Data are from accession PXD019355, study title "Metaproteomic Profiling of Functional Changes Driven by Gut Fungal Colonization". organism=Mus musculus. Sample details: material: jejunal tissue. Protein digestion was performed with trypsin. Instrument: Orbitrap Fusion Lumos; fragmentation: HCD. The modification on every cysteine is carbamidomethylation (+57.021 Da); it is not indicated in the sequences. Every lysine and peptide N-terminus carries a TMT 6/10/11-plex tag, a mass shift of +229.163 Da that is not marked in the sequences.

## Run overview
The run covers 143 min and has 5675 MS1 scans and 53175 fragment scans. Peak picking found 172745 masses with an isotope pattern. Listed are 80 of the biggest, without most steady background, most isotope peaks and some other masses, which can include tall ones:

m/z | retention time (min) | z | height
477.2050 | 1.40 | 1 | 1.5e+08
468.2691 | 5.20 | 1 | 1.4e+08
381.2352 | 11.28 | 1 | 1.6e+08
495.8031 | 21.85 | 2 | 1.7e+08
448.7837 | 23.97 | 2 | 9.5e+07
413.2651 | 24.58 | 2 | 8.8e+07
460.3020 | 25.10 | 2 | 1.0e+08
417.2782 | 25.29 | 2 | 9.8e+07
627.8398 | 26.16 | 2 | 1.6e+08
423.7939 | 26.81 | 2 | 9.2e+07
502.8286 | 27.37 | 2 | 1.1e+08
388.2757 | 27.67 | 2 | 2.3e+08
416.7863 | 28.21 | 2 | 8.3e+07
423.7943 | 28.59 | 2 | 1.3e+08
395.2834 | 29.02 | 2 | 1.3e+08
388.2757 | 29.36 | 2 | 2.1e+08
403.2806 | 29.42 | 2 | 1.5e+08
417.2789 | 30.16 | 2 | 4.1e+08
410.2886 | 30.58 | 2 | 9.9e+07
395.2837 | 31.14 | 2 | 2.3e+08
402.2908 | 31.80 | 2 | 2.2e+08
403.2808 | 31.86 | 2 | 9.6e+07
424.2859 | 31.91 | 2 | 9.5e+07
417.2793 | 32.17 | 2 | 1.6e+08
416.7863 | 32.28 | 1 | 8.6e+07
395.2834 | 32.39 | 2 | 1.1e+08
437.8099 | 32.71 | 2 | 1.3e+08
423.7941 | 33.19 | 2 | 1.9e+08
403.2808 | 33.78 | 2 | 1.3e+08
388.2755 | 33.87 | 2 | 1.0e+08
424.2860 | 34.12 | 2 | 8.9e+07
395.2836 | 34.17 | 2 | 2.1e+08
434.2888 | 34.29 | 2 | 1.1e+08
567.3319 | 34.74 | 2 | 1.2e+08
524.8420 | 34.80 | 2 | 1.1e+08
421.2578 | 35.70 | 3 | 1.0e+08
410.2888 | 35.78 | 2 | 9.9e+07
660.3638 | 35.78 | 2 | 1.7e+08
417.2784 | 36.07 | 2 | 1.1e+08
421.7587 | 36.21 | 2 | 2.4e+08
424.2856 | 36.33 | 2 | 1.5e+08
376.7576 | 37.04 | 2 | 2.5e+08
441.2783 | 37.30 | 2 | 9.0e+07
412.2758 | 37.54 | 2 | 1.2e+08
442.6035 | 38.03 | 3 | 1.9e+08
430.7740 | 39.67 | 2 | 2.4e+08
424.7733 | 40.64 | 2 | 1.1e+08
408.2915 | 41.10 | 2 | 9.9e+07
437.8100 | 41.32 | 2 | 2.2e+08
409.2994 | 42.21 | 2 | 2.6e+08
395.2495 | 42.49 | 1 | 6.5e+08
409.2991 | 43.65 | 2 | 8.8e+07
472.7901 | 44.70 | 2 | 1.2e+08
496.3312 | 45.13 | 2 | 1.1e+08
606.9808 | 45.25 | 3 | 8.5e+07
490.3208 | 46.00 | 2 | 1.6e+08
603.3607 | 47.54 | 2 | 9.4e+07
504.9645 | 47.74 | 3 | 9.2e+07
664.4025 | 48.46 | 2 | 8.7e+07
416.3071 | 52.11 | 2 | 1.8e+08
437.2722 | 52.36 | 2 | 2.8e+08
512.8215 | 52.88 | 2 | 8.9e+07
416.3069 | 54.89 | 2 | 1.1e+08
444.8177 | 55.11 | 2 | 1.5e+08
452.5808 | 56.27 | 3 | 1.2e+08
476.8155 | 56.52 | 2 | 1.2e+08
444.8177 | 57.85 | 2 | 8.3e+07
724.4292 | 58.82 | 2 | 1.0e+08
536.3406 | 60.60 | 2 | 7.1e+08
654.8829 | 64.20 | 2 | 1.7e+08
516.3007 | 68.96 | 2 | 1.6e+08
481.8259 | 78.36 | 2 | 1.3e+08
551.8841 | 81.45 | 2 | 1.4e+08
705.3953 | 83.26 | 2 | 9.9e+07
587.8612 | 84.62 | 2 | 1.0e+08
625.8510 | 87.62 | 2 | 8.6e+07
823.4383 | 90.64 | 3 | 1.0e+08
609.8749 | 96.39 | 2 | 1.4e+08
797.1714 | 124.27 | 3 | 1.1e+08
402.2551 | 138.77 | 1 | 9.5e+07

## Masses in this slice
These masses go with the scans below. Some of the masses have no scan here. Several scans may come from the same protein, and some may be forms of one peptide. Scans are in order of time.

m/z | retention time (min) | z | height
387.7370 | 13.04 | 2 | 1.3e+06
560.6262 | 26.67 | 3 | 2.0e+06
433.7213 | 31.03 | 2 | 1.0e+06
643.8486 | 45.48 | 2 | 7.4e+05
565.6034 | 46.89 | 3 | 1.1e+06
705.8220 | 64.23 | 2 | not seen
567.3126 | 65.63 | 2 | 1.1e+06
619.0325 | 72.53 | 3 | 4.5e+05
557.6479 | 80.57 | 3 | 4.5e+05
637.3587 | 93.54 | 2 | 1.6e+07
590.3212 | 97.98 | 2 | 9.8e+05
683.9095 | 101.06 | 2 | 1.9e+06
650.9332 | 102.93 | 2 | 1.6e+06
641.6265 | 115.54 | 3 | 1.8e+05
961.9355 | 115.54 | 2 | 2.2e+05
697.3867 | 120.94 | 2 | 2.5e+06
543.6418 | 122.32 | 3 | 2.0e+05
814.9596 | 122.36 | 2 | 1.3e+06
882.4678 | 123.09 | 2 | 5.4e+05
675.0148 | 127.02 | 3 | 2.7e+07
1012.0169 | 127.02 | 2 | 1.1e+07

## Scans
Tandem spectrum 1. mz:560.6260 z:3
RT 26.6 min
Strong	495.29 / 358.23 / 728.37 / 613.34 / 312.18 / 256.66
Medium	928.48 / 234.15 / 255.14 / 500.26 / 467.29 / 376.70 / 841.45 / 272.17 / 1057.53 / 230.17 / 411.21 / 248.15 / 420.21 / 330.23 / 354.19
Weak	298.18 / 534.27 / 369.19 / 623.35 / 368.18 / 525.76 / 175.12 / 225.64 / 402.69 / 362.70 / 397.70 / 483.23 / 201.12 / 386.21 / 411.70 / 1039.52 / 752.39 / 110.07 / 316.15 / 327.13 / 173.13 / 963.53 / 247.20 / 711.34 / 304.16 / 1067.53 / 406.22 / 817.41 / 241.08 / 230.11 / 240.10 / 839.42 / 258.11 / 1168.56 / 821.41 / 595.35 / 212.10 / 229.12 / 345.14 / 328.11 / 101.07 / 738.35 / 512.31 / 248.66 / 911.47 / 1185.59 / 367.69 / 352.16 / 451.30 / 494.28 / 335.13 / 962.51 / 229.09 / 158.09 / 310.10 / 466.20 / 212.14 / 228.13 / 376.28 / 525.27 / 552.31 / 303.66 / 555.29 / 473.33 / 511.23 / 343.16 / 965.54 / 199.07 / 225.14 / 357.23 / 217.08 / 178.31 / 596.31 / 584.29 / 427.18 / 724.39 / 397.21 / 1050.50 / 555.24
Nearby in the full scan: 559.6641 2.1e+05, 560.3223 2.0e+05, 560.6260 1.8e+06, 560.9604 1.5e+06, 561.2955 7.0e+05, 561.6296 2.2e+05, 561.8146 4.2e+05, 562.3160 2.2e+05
Annotation:
175.12  y(1)+
272.17  y(2)+
386.21  y(3)+
500.26  y(4)+
613.34  y(5)+
728.37  y(6)+
841.45  y(7)+
928.48  y(8)+
1057.53  y(9)+
1185.59  y(10)+
358.23  b(1)+
495.29  b(2)+
248.15  b(2)++
623.35  b(3)+
312.18  b(3)++
752.39  b(4)+
376.70  b(4)++
839.42  b(5)+
420.21  b(5)++
1067.53  b(7)+
534.27  b(7)++
158.09  y(1)-NH3+
255.14  y(2)-NH3+
369.19  y(3)-NH3+
483.23  y(4)-NH3+
596.31  y(5)-NH3+
711.34  y(6)-NH3+
911.47  y(8)-NH3+
1039.52  y(9)-H2O+
1168.56  y(10)-NH3+
584.29  y(10)-H2O++
303.66  b(3)-NH3++
367.69  b(4)-H2O++
368.18  b(4)-NH3++
821.41  b(5)-H2O+
411.21  b(5)-H2O++
411.70  b(5)-NH3++
1050.50  b(7)-NH3+
525.27  b(7)-H2O++
525.76  b(7)-NH3++
330.23  a(1)+
467.29  a(2)+
595.35  a(3)+
724.39  a(4)+
173.13  internal-SL-CO
199.07  internal-ES-H2O
201.12  internal-SL
212.10  internal-NP
217.08  internal-ES
228.13  internal-IN
229.09  internal-NN
229.12  internal-LD
230.11  internal-QE-CO
240.10  internal-QE-H2O
258.11  internal-QE
316.15  internal-SLD
327.13  internal-QES-H2O
343.16  internal-DIN
345.14  internal-QES
101.07  Q immonium
110.07  H immonium
230.17  cleaved tag
Candidate: QHQESLDINNPR - 99%
Source protein: unspecific monooxygenase (Cyp2c65, Q148B1)

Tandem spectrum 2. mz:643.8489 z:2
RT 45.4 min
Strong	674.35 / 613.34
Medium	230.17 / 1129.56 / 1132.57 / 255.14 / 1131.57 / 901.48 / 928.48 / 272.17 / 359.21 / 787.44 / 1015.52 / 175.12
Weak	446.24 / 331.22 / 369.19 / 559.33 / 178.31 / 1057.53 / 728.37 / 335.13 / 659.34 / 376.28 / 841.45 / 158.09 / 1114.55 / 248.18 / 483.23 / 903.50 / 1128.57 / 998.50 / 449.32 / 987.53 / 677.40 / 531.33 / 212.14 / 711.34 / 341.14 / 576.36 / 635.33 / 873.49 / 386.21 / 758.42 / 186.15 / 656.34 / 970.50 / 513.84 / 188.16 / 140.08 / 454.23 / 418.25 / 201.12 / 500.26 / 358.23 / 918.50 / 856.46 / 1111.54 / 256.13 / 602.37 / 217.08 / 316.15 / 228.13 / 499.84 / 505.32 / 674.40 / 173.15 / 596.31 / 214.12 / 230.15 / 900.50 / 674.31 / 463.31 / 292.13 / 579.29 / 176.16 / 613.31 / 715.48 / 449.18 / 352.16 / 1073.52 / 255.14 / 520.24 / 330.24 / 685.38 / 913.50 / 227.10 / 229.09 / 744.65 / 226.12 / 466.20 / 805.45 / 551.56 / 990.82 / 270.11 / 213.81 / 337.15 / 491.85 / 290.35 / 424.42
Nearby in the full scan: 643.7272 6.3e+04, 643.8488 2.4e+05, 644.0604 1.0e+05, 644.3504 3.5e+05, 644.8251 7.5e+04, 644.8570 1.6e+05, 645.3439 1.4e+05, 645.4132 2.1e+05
Compared with scan 1, this peptide measures about 393.17 Da lighter. Recurring here: that scan's y(1)+, y(2)+, y(3)+, y(4)+, y(5)+, y(6)+, y(7)+ and y(8)+. Moved by the same mass: scan 1's b(4)+ to 359.21 (b(1)+ here), b(5)+ to 446.24 (b(2)+ here), b(7)+ to 674.35 (b(4)+ here).
Annotation:
175.12  y(1)+
272.17  y(2)+
386.21  y(3)+
500.26  y(4)+
613.34  y(5)+
728.37  y(6)+
841.45  y(7)+
928.48  y(8)+
359.21  b(1)+
446.24  b(2)+
559.33  b(3)+
674.35  b(4)+
787.44  b(5)+
901.48  b(6)+
1015.52  b(7)+
158.09  y(1)-NH3+
255.14  y(2)-NH3+
369.19  y(3)-NH3+
483.23  y(4)-NH3+
596.31  y(5)-NH3+
711.34  y(6)-NH3+
656.34  b(4)-H2O+
998.50  b(7)-NH3+
331.22  a(1)+
418.25  a(2)+
531.33  a(3)+
873.49  a(6)+
987.53  a(7)+
635.33  precursor-NH3++
201.12  internal-SL
228.13  internal-IN
229.09  internal-NN
316.15  internal-SLD
230.17  cleaved tag
Candidate: ESLDINNPR - 99%
Source protein: unspecific monooxygenase (Cyp2c65, Q148B1)

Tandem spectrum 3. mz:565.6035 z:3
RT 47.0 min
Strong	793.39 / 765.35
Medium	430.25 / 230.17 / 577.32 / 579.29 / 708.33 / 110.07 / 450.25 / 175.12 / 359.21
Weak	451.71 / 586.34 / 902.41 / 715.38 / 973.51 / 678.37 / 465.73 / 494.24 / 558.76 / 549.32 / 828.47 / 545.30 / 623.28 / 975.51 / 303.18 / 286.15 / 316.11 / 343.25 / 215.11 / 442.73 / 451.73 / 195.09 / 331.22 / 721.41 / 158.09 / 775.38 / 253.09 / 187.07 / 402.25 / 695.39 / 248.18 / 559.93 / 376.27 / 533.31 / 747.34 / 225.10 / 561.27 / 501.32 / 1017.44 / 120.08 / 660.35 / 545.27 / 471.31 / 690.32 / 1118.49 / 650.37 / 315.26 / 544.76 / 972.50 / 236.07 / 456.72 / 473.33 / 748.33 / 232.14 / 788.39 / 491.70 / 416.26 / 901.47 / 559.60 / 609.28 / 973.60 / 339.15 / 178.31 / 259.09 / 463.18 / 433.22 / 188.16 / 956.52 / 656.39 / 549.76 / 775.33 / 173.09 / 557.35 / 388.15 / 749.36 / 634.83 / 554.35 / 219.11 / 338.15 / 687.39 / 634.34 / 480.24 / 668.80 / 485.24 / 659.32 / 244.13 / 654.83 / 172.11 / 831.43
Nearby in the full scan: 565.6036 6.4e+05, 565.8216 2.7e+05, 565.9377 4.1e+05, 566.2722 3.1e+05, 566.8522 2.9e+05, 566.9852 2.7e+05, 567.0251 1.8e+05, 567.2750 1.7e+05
Annotation:
175.12  y(1)+
232.14  y(2)+
303.18  y(3)+
450.25  y(4)+
579.29  y(5)+
708.33  y(6)+
765.35  y(7)+
902.41  y(8)+
451.71  y(8)++
1017.44  y(9)+
1118.49  y(10)+
668.80  y(12)++
359.21  b(1)+
430.25  b(2)+
577.32  b(3)+
678.37  b(4)+
793.39  b(5)+
465.73  b(6)++
494.24  b(7)++
558.76  b(8)++
623.28  b(9)++
158.09  y(1)-NH3+
215.11  y(2)-NH3+
286.15  y(3)-NH3+
433.22  y(4)-NH3+
561.27  y(5)-H2O+
690.32  y(6)-H2O+
747.34  y(7)-H2O+
748.33  y(7)-NH3+
660.35  b(4)-H2O+
775.38  b(5)-H2O+
456.72  b(6)-H2O++
485.24  b(7)-H2O++
549.76  b(8)-H2O++
331.22  a(1)+
402.25  a(2)+
549.32  a(3)+
650.37  a(4)+
559.60  precursor-H2O+++
559.93  precursor-NH3+++
187.07  internal-GE
195.09  internal-HG
219.11  internal-AF
225.10  internal-DH-CO
253.09  internal-DH
259.09  internal-EE
316.11  internal-GEE
463.18  internal-GEEF
110.07  H immonium
120.08  F immonium
230.17  cleaved tag
Candidate: EAFTDHGEEFAGR - 99%
Source protein: unspecific monooxygenase (Cyp2c65, Q148B1)

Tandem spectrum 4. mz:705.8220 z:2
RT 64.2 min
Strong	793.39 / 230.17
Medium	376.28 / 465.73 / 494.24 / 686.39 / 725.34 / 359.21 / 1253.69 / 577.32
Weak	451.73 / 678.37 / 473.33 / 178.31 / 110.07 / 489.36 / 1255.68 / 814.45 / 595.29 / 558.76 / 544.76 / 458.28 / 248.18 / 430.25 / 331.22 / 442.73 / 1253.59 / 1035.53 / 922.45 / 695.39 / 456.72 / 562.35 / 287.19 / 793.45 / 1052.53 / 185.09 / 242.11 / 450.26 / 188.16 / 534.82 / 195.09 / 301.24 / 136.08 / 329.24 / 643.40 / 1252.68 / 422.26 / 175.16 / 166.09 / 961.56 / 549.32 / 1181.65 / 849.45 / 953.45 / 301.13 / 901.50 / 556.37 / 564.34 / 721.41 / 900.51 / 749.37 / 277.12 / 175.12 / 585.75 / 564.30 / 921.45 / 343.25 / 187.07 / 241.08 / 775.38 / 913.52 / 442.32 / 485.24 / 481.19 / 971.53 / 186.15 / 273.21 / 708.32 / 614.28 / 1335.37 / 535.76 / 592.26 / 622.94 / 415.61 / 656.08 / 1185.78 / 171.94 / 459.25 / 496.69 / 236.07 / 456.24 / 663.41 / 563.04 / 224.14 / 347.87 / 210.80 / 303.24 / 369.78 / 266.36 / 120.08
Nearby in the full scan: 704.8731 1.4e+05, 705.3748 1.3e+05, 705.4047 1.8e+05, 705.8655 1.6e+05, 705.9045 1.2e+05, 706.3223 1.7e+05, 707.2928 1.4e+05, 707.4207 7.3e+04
Relative to scan 3, this peptide measures about 284.16 Da lighter. Shared peaks include that scan's b(1)+, b(2)+, b(3)+, b(4)+, b(5)+, b(6)++, b(7)++ and b(8)++. Shifted by that mass: that scan's y(4)+ to 166.09 (y(1)+ here).
Annotation:
166.09  y(1)+
359.21  b(1)+
430.25  b(2)+
577.32  b(3)+
678.37  b(4)+
793.39  b(5)+
465.73  b(6)++
494.24  b(7)++
558.76  b(8)++
277.12  y(2)-H2O+
775.38  b(5)-H2O+
456.72  b(6)-H2O++
485.24  b(7)-H2O++
614.28  b(9)-H2O++
331.22  a(1)+
549.32  a(3)+
110.07  H immonium
120.08  F immonium
230.17  cleaved tag
Candidate: EAFTDHGEEF - 99%
Source protein: unspecific monooxygenase (Cyp2c65, Q148B1)

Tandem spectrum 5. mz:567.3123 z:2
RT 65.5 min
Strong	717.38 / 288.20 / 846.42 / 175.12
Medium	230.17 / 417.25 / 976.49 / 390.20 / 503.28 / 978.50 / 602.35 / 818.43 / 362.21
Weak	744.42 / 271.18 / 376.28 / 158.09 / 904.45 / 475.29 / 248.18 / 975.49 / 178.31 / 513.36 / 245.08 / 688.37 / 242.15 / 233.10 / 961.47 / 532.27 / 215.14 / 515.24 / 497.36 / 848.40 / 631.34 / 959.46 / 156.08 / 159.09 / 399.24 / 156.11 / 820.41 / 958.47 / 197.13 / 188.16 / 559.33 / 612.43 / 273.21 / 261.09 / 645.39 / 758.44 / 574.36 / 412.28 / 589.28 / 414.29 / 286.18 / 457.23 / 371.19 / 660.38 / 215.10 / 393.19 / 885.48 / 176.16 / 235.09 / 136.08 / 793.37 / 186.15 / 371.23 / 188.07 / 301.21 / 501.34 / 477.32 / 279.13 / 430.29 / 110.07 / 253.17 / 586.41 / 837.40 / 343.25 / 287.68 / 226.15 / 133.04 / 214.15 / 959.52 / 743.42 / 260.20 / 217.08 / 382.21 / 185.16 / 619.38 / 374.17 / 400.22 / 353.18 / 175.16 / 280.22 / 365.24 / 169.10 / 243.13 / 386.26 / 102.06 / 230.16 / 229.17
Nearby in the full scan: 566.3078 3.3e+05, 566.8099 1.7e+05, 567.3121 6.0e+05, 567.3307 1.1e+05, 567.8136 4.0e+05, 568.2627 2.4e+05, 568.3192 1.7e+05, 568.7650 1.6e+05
Annotation:
175.12  y(1)+
288.20  y(2)+
417.25  y(3)+
532.27  y(4)+
631.34  y(5)+
744.42  y(6)+
390.20  b(1)+
503.28  b(2)+
602.35  b(3)+
717.38  b(4)+
846.42  b(5)+
158.09  y(1)-NH3+
271.18  y(2)-NH3+
399.24  y(3)-H2O+
400.22  y(3)-NH3+
515.24  y(4)-NH3+
362.21  a(1)+
475.29  a(2)+
574.36  a(3)+
818.43  a(5)+
215.10  internal-VD
215.14  internal-EL-CO
217.08  internal-DE-CO
243.13  internal-EL
245.08  internal-DE
457.23  internal-LVDE
102.06  E immonium
133.04  C(cam) immonium
230.17  cleaved tag
Candidate: CLVDELR - 99%
Source protein: unspecific monooxygenase (Cyp2c65, Q148B1)

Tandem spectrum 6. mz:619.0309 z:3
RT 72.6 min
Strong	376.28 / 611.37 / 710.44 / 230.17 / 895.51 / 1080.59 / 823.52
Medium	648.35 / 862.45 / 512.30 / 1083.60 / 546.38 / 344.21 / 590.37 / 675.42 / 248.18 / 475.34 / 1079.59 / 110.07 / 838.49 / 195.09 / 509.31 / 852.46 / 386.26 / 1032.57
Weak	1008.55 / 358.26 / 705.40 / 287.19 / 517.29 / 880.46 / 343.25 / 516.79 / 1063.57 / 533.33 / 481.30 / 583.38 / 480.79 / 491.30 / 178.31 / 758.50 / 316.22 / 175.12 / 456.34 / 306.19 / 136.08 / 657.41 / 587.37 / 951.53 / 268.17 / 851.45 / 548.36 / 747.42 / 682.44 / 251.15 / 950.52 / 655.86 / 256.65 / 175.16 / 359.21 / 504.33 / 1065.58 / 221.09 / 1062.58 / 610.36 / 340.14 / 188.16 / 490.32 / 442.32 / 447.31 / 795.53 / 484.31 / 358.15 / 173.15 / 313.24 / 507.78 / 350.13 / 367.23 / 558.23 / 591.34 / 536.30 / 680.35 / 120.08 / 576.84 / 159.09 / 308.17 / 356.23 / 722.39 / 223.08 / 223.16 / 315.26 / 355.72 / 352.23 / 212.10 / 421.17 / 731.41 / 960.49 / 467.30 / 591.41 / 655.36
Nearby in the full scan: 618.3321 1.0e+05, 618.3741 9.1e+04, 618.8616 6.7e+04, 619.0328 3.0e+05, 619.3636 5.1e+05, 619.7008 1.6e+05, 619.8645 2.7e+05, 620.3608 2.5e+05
Annotation:
376.28  y(1)+
475.34  y(2)+
546.38  y(3)+
675.42  y(4)+
838.49  y(5)+
895.51  y(6)+
1032.57  y(7)+
516.79  y(7)++
344.21  b(1)+
512.30  b(3)+
611.37  b(4)+
710.44  b(5)+
823.52  b(6)+
480.79  b(7)++
509.31  b(8)++
655.36  b(10)++
358.26  y(1)-H2O+
657.41  y(4)-H2O+
507.78  y(7)-H2O++
731.41  b(12)-H2O++
316.22  a(1)+
484.31  a(3)+
583.38  a(4)+
682.44  a(5)+
795.53  a(6)+
195.09  internal-HG
221.09  internal-GY
223.16  internal-LH-CO
251.15  internal-LH
268.17  internal-PAV
308.17  internal-LHG
350.13  internal-GYE
358.15  internal-HGY
367.23  internal-PAVV
421.17  internal-GYEA
110.07  H immonium
136.08  Y immonium
230.17  cleaved tag
481.30  b(7)++ isotope
517.29  y(7)++ isotope
Candidate: NPAVVLHGYEAVK - 99%
Source protein: unspecific monooxygenase (Cyp2c65, Q148B1)
Likely co-fragmented peptide: GVFDVDK (2+, m/z 619.36): b(2)+ 386.26, y(2)+ 491.30, b(3)+ 533.33, y(3)+ 590.37, b(4)+ 648.35, y(4)+ 705.40, b(5)+ 747.42, y(5)+ 852.46, b(6)+ 862.45, y(6)+ 951.53

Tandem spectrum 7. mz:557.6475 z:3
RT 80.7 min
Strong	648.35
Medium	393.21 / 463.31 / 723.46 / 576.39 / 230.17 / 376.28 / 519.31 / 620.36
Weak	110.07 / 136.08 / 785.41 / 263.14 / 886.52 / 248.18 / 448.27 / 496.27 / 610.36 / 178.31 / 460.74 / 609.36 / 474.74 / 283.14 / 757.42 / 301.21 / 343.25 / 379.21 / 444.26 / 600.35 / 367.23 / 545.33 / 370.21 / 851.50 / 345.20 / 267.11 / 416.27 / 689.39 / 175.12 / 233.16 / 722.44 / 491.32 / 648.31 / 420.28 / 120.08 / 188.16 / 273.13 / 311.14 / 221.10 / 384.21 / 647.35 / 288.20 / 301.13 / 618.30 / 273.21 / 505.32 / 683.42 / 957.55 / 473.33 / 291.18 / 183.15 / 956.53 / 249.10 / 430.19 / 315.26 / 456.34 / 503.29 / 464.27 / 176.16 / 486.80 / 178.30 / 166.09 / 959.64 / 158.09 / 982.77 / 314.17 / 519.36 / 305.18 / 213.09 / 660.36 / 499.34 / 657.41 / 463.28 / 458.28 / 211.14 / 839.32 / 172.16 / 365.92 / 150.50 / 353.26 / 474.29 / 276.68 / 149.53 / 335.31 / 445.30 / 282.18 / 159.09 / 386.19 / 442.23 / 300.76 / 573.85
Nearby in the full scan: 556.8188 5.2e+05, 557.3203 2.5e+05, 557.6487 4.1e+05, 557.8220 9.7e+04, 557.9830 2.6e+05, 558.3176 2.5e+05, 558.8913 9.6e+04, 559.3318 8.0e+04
Annotation:
376.28  y(1)+
463.31  y(2)+
576.39  y(3)+
723.46  y(4)+
886.52  y(5)+
301.21  b(1)+
448.27  b(2)+
519.31  b(3)+
648.35  b(4)+
785.41  b(5)+
393.21  b(5)++
474.74  b(6)++
445.30  y(2)-H2O+
503.29  y(6)-H2O++
384.21  b(5)-H2O++
273.21  a(1)+
420.28  a(2)+
491.32  a(3)+
620.36  a(4)+
757.42  a(5)+
249.10  internal-EH-H2O
267.11  internal-EH
273.13  internal-HY-CO
283.14  internal-YF-CO
301.13  internal-HY
311.14  internal-YF
110.07  H immonium
120.08  F immonium
136.08  Y immonium
230.17  cleaved tag
Candidate: AFAEHYFLSK - 99%
Source protein: unspecific monooxygenase (Cyp2c65, Q148B1)

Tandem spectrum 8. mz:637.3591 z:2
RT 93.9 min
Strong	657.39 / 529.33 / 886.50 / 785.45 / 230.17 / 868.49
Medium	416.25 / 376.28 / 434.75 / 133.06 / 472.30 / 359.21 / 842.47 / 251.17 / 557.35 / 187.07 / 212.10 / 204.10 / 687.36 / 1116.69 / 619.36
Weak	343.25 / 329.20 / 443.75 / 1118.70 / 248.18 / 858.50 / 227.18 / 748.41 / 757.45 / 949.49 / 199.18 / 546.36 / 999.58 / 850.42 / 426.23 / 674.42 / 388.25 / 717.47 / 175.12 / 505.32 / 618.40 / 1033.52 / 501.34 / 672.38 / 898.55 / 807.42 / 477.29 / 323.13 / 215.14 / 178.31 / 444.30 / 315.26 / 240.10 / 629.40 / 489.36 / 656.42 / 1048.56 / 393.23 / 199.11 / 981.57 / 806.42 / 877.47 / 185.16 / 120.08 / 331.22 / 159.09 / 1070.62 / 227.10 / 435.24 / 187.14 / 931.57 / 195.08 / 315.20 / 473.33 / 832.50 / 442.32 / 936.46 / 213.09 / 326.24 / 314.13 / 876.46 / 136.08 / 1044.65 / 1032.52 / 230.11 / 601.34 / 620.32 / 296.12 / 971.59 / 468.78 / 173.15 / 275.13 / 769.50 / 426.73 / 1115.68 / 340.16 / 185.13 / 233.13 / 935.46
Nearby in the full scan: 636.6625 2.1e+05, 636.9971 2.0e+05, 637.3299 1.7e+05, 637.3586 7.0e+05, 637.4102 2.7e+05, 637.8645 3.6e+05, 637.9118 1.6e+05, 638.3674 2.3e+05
Annotation:
133.06  y(1)+
204.10  y(2)+
275.13  y(3)+
416.25  b(1)+
529.33  b(2)+
657.39  b(3)+
785.45  b(4)+
886.50  b(5)+
999.58  b(6)+
1070.62  b(7)+
187.07  y(2)-NH3+
868.49  b(5)-H2O+
981.57  b(6)-H2O+
388.25  a(1)+
501.34  a(2)+
629.40  a(3)+
757.45  a(4)+
858.50  a(5)+
971.59  a(6)+
185.13  internal-IA
187.14  internal-TI-CO
212.10  internal-QT-H2O
215.14  internal-TI
230.11  internal-QT
159.09  W immonium
230.17  cleaved tag
Candidate: WIQQTIAAN - 99%
Source protein: Trypsin (P00761, Sus scrofa), a common contaminant

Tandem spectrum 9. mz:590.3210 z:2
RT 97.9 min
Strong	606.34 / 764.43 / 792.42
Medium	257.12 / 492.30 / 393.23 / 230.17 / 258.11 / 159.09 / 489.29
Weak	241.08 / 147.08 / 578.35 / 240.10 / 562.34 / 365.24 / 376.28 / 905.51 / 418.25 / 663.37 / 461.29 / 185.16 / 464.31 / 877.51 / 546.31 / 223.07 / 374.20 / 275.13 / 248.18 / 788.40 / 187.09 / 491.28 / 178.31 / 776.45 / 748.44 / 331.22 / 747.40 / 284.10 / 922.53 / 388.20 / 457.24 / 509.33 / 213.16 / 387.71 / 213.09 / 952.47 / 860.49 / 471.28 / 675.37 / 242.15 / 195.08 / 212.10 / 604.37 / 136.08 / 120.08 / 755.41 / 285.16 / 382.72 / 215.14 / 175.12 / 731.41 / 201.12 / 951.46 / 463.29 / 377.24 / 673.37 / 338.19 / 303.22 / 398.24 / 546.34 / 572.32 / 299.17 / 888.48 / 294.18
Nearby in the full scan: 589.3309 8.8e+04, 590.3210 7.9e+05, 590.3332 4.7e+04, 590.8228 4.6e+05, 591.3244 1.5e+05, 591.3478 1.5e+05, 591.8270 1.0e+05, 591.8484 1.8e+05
Annotation:
147.08  y(1)+
275.13  y(2)+
393.23  b(1)+
492.30  b(2)+
606.34  b(3)+
792.42  b(4)+
905.51  b(5)+
257.12  y(2)-H2O+
258.11  y(2)-NH3+
888.48  b(5)-NH3+
365.24  a(1)+
464.31  a(2)+
578.35  a(3)+
764.43  a(4)+
877.51  a(5)+
242.15  internal-IQ
136.08  Y immonium
159.09  W immonium
230.17  cleaved tag
Candidate: YVNWIQQ - 98%
Source protein: Trypsin (P00761, Sus scrofa), a common contaminant

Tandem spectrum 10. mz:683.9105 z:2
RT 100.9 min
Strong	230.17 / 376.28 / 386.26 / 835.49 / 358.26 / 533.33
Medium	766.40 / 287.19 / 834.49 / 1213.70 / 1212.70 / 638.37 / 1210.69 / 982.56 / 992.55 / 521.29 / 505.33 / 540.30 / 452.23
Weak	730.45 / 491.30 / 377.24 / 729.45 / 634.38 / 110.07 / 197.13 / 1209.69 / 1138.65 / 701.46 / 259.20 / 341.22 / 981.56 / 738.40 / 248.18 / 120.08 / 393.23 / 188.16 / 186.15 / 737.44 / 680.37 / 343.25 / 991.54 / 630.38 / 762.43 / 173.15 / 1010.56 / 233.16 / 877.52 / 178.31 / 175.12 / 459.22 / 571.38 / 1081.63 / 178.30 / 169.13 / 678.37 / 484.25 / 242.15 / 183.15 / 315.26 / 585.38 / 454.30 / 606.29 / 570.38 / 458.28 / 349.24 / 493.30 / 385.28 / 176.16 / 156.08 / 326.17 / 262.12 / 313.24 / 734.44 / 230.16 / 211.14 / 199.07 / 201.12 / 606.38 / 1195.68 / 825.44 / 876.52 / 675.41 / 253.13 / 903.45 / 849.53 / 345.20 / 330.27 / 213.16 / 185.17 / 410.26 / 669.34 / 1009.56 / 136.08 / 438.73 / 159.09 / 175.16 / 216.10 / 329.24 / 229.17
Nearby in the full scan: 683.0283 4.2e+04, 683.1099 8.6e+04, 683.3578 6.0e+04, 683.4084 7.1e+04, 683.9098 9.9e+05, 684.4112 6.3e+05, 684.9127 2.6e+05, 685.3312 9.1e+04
Annotation:
376.28  y(1)+
491.30  y(2)+
638.37  y(3)+
737.44  y(4)+
834.49  y(5)+
981.56  y(6)+
287.19  b(1)+
386.26  b(2)+
533.33  b(3)+
630.38  b(4)+
729.45  b(5)+
876.52  b(6)+
991.54  b(7)+
259.20  a(1)+
358.26  a(2)+
505.33  a(3)+
701.46  a(5)+
459.22  internal-PVFD
120.08  F immonium
230.17  cleaved tag
Candidate: GVFPVFDK - 99%
Source protein: unspecific monooxygenase (Cyp2c65, Q148B1)

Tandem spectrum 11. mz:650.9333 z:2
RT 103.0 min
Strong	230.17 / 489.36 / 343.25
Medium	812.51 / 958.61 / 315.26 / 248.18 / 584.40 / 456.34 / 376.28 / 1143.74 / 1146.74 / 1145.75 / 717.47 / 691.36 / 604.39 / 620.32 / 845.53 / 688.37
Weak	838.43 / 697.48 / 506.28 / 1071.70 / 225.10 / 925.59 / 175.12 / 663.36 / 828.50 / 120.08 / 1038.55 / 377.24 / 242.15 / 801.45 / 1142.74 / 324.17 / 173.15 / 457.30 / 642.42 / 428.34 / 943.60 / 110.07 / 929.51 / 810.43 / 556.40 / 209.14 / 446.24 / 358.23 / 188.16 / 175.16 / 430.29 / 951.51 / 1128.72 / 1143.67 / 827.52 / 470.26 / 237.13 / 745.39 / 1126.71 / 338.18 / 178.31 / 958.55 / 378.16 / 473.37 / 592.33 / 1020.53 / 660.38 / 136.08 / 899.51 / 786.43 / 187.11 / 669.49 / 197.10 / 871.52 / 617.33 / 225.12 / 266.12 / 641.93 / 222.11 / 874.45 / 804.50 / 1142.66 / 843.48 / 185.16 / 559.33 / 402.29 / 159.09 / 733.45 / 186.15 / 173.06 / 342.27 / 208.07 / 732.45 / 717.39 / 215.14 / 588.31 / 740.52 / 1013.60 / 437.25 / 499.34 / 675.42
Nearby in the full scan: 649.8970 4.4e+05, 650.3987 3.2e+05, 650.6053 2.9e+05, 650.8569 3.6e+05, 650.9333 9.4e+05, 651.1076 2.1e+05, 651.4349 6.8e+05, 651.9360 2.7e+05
Annotation:
376.28  y(1)+
489.36  y(2)+
604.39  y(3)+
717.47  y(4)+
845.53  y(5)+
958.61  y(6)+
343.25  b(1)+
456.34  b(2)+
584.40  b(3)+
697.48  b(4)+
812.51  b(5)+
925.59  b(6)+
827.52  y(5)-H2O+
828.50  y(5)-NH3+
315.26  a(1)+
428.34  a(2)+
556.40  a(3)+
669.49  a(4)+
641.93  precursor-H2O++
642.42  precursor-NH3++
242.15  internal-LQ
470.26  internal-LQLD
230.17  cleaved tag
Candidate: ILQLDLK - 99%
Source protein: unspecific monooxygenase (Cyp2c65, Q148B1) (or a close relative)

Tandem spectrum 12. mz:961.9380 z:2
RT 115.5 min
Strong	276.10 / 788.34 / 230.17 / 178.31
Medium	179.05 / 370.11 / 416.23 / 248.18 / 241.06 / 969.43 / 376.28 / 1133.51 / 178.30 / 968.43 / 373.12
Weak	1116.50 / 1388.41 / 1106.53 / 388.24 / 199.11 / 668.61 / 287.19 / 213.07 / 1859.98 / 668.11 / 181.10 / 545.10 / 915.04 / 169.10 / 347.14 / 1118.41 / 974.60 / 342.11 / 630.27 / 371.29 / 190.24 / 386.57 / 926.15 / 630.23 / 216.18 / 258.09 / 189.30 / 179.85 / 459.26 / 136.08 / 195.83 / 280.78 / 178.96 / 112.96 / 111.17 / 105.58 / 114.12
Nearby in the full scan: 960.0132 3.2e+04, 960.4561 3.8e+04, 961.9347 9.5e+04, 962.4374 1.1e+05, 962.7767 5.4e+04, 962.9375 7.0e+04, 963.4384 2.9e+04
Annotation:
179.05  y(1)+
276.10  y(2)+
347.14  y(3)+
287.19  b(1)+
416.23  b(2)+
788.34  b(5)+
1133.51  b(8)+
258.09  y(2)-H2O+
968.43  b(7)-H2O+
388.24  a(2)+
373.12  internal-PCD
459.26  internal-PTFI
230.17  cleaved tag
Candidate: GEPCDPTFILGCAPC - 99%
Source protein: unspecific monooxygenase (Cyp2c65, Q148B1)

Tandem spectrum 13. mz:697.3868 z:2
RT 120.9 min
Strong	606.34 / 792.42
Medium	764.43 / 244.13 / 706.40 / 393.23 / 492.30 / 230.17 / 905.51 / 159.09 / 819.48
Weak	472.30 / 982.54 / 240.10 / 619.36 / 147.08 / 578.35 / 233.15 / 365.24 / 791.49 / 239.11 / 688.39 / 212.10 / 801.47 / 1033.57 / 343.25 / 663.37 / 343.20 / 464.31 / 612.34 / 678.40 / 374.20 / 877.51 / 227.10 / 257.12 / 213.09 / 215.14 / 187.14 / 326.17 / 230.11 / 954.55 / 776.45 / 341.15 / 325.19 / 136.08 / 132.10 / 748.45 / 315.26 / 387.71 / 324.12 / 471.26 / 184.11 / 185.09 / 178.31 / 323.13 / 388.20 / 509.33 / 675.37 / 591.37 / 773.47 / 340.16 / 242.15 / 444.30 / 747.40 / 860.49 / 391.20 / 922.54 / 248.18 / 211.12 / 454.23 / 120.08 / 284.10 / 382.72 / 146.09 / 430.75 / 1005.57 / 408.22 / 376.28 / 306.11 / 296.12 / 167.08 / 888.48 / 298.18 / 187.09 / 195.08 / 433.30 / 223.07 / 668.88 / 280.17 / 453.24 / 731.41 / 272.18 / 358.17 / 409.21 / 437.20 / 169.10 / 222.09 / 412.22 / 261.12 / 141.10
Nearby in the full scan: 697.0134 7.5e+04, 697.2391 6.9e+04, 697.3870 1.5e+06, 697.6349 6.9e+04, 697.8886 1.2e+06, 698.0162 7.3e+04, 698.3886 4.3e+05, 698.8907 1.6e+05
Against scan 9, the neutral mass is about 214.13 Da heavier. Shared peaks include that scan's b(1)+, b(2)+, b(3)+, b(4)+ and b(5)+.
Annotation:
132.10  y(1)+
233.15  y(2)+
393.23  b(1)+
492.30  b(2)+
606.34  b(3)+
792.42  b(4)+
905.51  b(5)+
1033.57  b(6)+
215.14  y(2)-H2O+
343.20  y(3)-H2O+
471.26  y(4)-H2O+
888.48  b(5)-NH3+
365.24  a(1)+
464.31  a(2)+
578.35  a(3)+
764.43  a(4)+
877.51  a(5)+
1005.57  a(6)+
688.39  precursor-H2O++
212.10  internal-QT-H2O
230.11  internal-QT
242.15  internal-IQ
257.12  internal-QQ
340.16  internal-QQT-H2O
358.17  internal-QQT
136.08  Y immonium
159.09  W immonium
230.17  cleaved tag
Candidate: YVNWIQQTI - 99%
Source protein: Trypsin (P00761, Sus scrofa), a common contaminant

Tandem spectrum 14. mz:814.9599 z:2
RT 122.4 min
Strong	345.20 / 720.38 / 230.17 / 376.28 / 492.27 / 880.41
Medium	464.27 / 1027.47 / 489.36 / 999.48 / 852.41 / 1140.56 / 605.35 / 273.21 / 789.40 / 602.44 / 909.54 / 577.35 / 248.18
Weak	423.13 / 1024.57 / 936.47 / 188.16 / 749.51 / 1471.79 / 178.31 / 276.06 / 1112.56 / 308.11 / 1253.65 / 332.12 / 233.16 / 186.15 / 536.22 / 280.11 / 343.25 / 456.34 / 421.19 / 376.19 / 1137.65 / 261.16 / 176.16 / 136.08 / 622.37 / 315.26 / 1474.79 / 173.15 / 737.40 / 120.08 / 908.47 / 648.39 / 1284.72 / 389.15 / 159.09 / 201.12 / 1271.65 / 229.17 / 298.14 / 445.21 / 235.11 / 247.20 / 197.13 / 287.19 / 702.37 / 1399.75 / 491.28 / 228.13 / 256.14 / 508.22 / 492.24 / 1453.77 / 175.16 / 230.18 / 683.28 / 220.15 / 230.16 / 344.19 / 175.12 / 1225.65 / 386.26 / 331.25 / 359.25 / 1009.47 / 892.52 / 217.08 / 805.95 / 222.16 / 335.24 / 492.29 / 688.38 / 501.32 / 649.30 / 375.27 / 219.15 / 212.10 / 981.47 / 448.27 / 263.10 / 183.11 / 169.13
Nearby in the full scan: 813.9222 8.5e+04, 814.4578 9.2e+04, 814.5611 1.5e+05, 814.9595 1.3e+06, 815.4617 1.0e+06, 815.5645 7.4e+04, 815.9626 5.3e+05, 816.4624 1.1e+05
Annotation:
376.28  y(1)+
489.36  y(2)+
602.44  y(3)+
749.51  y(4)+
909.54  y(5)+
1024.57  y(6)+
1137.65  y(7)+
1284.72  y(8)+
345.20  b(1)+
492.27  b(2)+
605.35  b(3)+
720.38  b(4)+
880.41  b(5)+
1027.47  b(6)+
1140.56  b(7)+
1253.65  b(8)+
359.25  y(1)-NH3+
892.52  y(5)-NH3+
702.37  b(4)-H2O+
1009.47  b(6)-H2O+
464.27  a(2)+
577.35  a(3)+
852.41  a(5)+
999.48  a(6)+
1112.56  a(7)+
1225.65  a(8)+
805.95  precursor-H2O++
233.16  internal-FI-CO
261.16  internal-FI
276.06  internal-DC
280.11  internal-CF-CO
308.11  internal-CF
376.19  internal-FID
389.15  internal-IDC
421.19  internal-CFL
423.13  internal-DCF
536.22  internal-FIDC
120.08  F immonium
230.17  cleaved tag
Candidate: DFIDCFLIK - 99%
Source protein: unspecific monooxygenase (Cyp2c65, Q148B1)

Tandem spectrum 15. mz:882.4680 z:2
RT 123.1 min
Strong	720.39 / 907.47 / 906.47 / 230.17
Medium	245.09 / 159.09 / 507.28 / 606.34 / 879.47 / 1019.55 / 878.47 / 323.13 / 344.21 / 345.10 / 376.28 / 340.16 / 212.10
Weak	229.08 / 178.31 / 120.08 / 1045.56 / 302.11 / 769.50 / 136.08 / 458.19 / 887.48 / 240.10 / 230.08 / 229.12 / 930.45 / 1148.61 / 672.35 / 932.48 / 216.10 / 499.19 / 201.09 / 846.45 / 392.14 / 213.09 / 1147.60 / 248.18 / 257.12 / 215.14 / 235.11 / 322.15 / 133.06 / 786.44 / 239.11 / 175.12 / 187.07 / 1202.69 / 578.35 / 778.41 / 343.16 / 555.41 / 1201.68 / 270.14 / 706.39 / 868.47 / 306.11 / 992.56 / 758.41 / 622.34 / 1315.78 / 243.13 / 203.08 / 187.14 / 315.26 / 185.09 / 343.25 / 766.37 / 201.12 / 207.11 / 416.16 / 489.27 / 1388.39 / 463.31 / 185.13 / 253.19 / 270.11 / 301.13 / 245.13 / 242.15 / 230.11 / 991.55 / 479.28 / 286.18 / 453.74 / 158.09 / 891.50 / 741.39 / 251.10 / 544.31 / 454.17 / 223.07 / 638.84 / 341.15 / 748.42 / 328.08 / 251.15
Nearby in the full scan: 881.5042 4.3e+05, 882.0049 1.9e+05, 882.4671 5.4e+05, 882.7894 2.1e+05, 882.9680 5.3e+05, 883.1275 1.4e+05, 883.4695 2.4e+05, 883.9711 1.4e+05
Compared with scan 8, the neutral mass is about 490.22 Da heavier. The peaks in common include scan 8's y(1)+. Shifted by that mass: scan 8's b(1)+ to 906.47 (b(5)+ here), b(2)+ to 1019.55 (b(6)+ here), b(3)+ to 1147.60 (b(7)+ here).
Annotation:
133.06  y(1)+
489.27  y(5)+
344.21  b(1)+
507.28  b(2)+
606.34  b(3)+
720.39  b(4)+
906.47  b(5)+
1019.55  b(6)+
1147.60  b(7)+
187.07  y(2)-NH3+
257.12  y(3)-H2O+
479.28  a(2)+
578.35  a(3)+
878.47  a(5)+
991.55  a(6)+
286.18  internal-TIA
136.08  Y immonium
159.09  W immonium
230.17  cleaved tag
992.56  a(6)+ isotope
1148.61  b(7)+ isotope
Candidate: NYVNWIQQTIAAN - 99%
Source protein: Trypsin (P00761, Sus scrofa), a common contaminant

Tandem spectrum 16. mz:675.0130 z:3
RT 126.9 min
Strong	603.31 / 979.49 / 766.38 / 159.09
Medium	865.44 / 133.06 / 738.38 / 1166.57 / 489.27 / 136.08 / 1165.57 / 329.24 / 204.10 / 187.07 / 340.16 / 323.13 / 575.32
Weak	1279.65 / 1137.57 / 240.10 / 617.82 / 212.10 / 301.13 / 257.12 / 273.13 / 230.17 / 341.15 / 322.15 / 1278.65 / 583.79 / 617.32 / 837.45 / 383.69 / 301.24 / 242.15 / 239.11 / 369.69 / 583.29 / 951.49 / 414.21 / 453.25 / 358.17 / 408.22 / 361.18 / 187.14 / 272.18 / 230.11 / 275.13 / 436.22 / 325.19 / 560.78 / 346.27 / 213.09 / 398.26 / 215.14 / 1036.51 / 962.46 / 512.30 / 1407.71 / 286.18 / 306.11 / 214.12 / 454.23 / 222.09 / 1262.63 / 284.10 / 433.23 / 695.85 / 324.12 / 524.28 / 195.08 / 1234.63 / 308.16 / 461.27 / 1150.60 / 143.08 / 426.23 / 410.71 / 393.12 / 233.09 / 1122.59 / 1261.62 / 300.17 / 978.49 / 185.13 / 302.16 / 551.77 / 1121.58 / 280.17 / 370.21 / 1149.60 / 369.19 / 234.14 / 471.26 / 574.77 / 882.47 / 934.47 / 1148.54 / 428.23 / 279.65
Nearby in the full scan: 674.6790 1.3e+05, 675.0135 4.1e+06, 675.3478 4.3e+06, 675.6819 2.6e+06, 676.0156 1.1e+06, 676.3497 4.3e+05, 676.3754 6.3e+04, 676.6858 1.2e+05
Compared with scan 15, the neutral mass is about 259.10 Da heavier. Recurring here: that scan's y(1)+. Moved by the same mass: scan 15's b(1)+ to 603.31 (b(3)+ here), b(2)+ to 766.38 (b(4)+ here), b(3)+ to 865.44 (b(5)+ here), b(4)+ to 979.49 (b(6)+ here), b(5)+ to 1165.57 (b(7)+ here).
Annotation:
133.06  y(1)+
204.10  y(2)+
275.13  y(3)+
329.24  b(1)+
489.27  b(2)+
603.31  b(3)+
766.38  b(4)+
865.44  b(5)+
979.49  b(6)+
1165.57  b(7)+
1278.65  b(8)+
187.07  y(2)-NH3+
257.12  y(3)-H2O+
370.21  y(4)-H2O+
471.26  b(2)-H2O+
962.46  b(6)-NH3+
1148.54  b(7)-NH3+
1261.62  b(8)-NH3+
301.24  a(1)+
461.27  a(2)+
575.32  a(3)+
738.38  a(4)+
837.45  a(5)+
951.49  a(6)+
1137.57  a(7)+
143.08  internal-AA
185.13  internal-IA
187.14  internal-TI-CO
212.10  internal-QT-H2O
214.12  internal-VN
215.14  internal-TI
230.11  internal-QT
242.15  internal-IQ
272.18  internal-WI-CO
273.13  internal-NW-CO
286.18  internal-TIA
300.17  internal-WI
301.13  internal-NW
340.16  internal-QQT-H2O
358.17  internal-QQT
414.21  internal-NWI
428.23  internal-WIQ
136.08  Y immonium
159.09  W immonium
230.17  cleaved tag
1166.57  b(7)+ isotope
1262.63  b(8)-NH3+ isotope
1279.65  b(8)+ isotope
Candidate: VCNYVNWIQQTIAAN - 99%
Source protein: Trypsin (P00761, Sus scrofa), a common contaminant

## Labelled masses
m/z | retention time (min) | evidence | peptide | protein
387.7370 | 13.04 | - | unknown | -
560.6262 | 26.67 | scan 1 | QHQESLDINNPR | Cyp2c65
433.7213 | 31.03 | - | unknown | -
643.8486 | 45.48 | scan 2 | ESLDINNPR | Cyp2c65
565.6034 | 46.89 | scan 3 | EAFTDHGEEFAGR | Cyp2c65
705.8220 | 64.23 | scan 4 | EAFTDHGEEF | Cyp2c65
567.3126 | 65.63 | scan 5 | CLVDELR | Cyp2c65
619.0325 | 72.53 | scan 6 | NPAVVLHGYEAVK | Cyp2c65
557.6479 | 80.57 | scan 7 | AFAEHYFLSK | Cyp2c65
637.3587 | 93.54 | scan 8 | WIQQTIAAN | Trypsin (P00761) of Sus scrofa, a contaminant
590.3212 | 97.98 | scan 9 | YVNWIQQ | Trypsin (P00761) of Sus scrofa, a contaminant
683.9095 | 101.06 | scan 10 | GVFPVFDK | Cyp2c65
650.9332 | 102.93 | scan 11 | ILQLDLK | Cyp2c65 (or a close relative)
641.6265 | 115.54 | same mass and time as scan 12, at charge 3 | GEPCDPTFILGCAPC | Cyp2c65
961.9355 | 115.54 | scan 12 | GEPCDPTFILGCAPC | Cyp2c65
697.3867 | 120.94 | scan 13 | YVNWIQQTI | Trypsin (P00761) of Sus scrofa, a contaminant
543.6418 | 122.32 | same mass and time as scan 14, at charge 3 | DFIDCFLIK | Cyp2c65
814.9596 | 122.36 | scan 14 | DFIDCFLIK | Cyp2c65
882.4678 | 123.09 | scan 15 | NYVNWIQQTIAAN | Trypsin (P00761) of Sus scrofa, a contaminant
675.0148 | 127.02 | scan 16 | VCNYVNWIQQTIAAN | Trypsin (P00761) of Sus scrofa, a contaminant
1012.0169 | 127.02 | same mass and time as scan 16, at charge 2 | VCNYVNWIQQTIAAN | Trypsin (P00761) of Sus scrofa, a contaminant

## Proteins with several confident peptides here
- Scans 1, 2, 3, 4, 5, 6, 7, 10, 11, 12 and 14: 11 peptides of unspecific monooxygenase (Cyp2c65, Q148B1). These scans cover residues 42-48, 72-105, 151-157, 161-175, 238-247 and 250-270 of its 490 residues. 1 of the peptides could also come from a close relative.
- Scans 8, 9, 13, 15 and 16: 5 peptides of Trypsin (P00761, Sus scrofa), a common contaminant. These scans cover residues 217-231 of its 231 residues.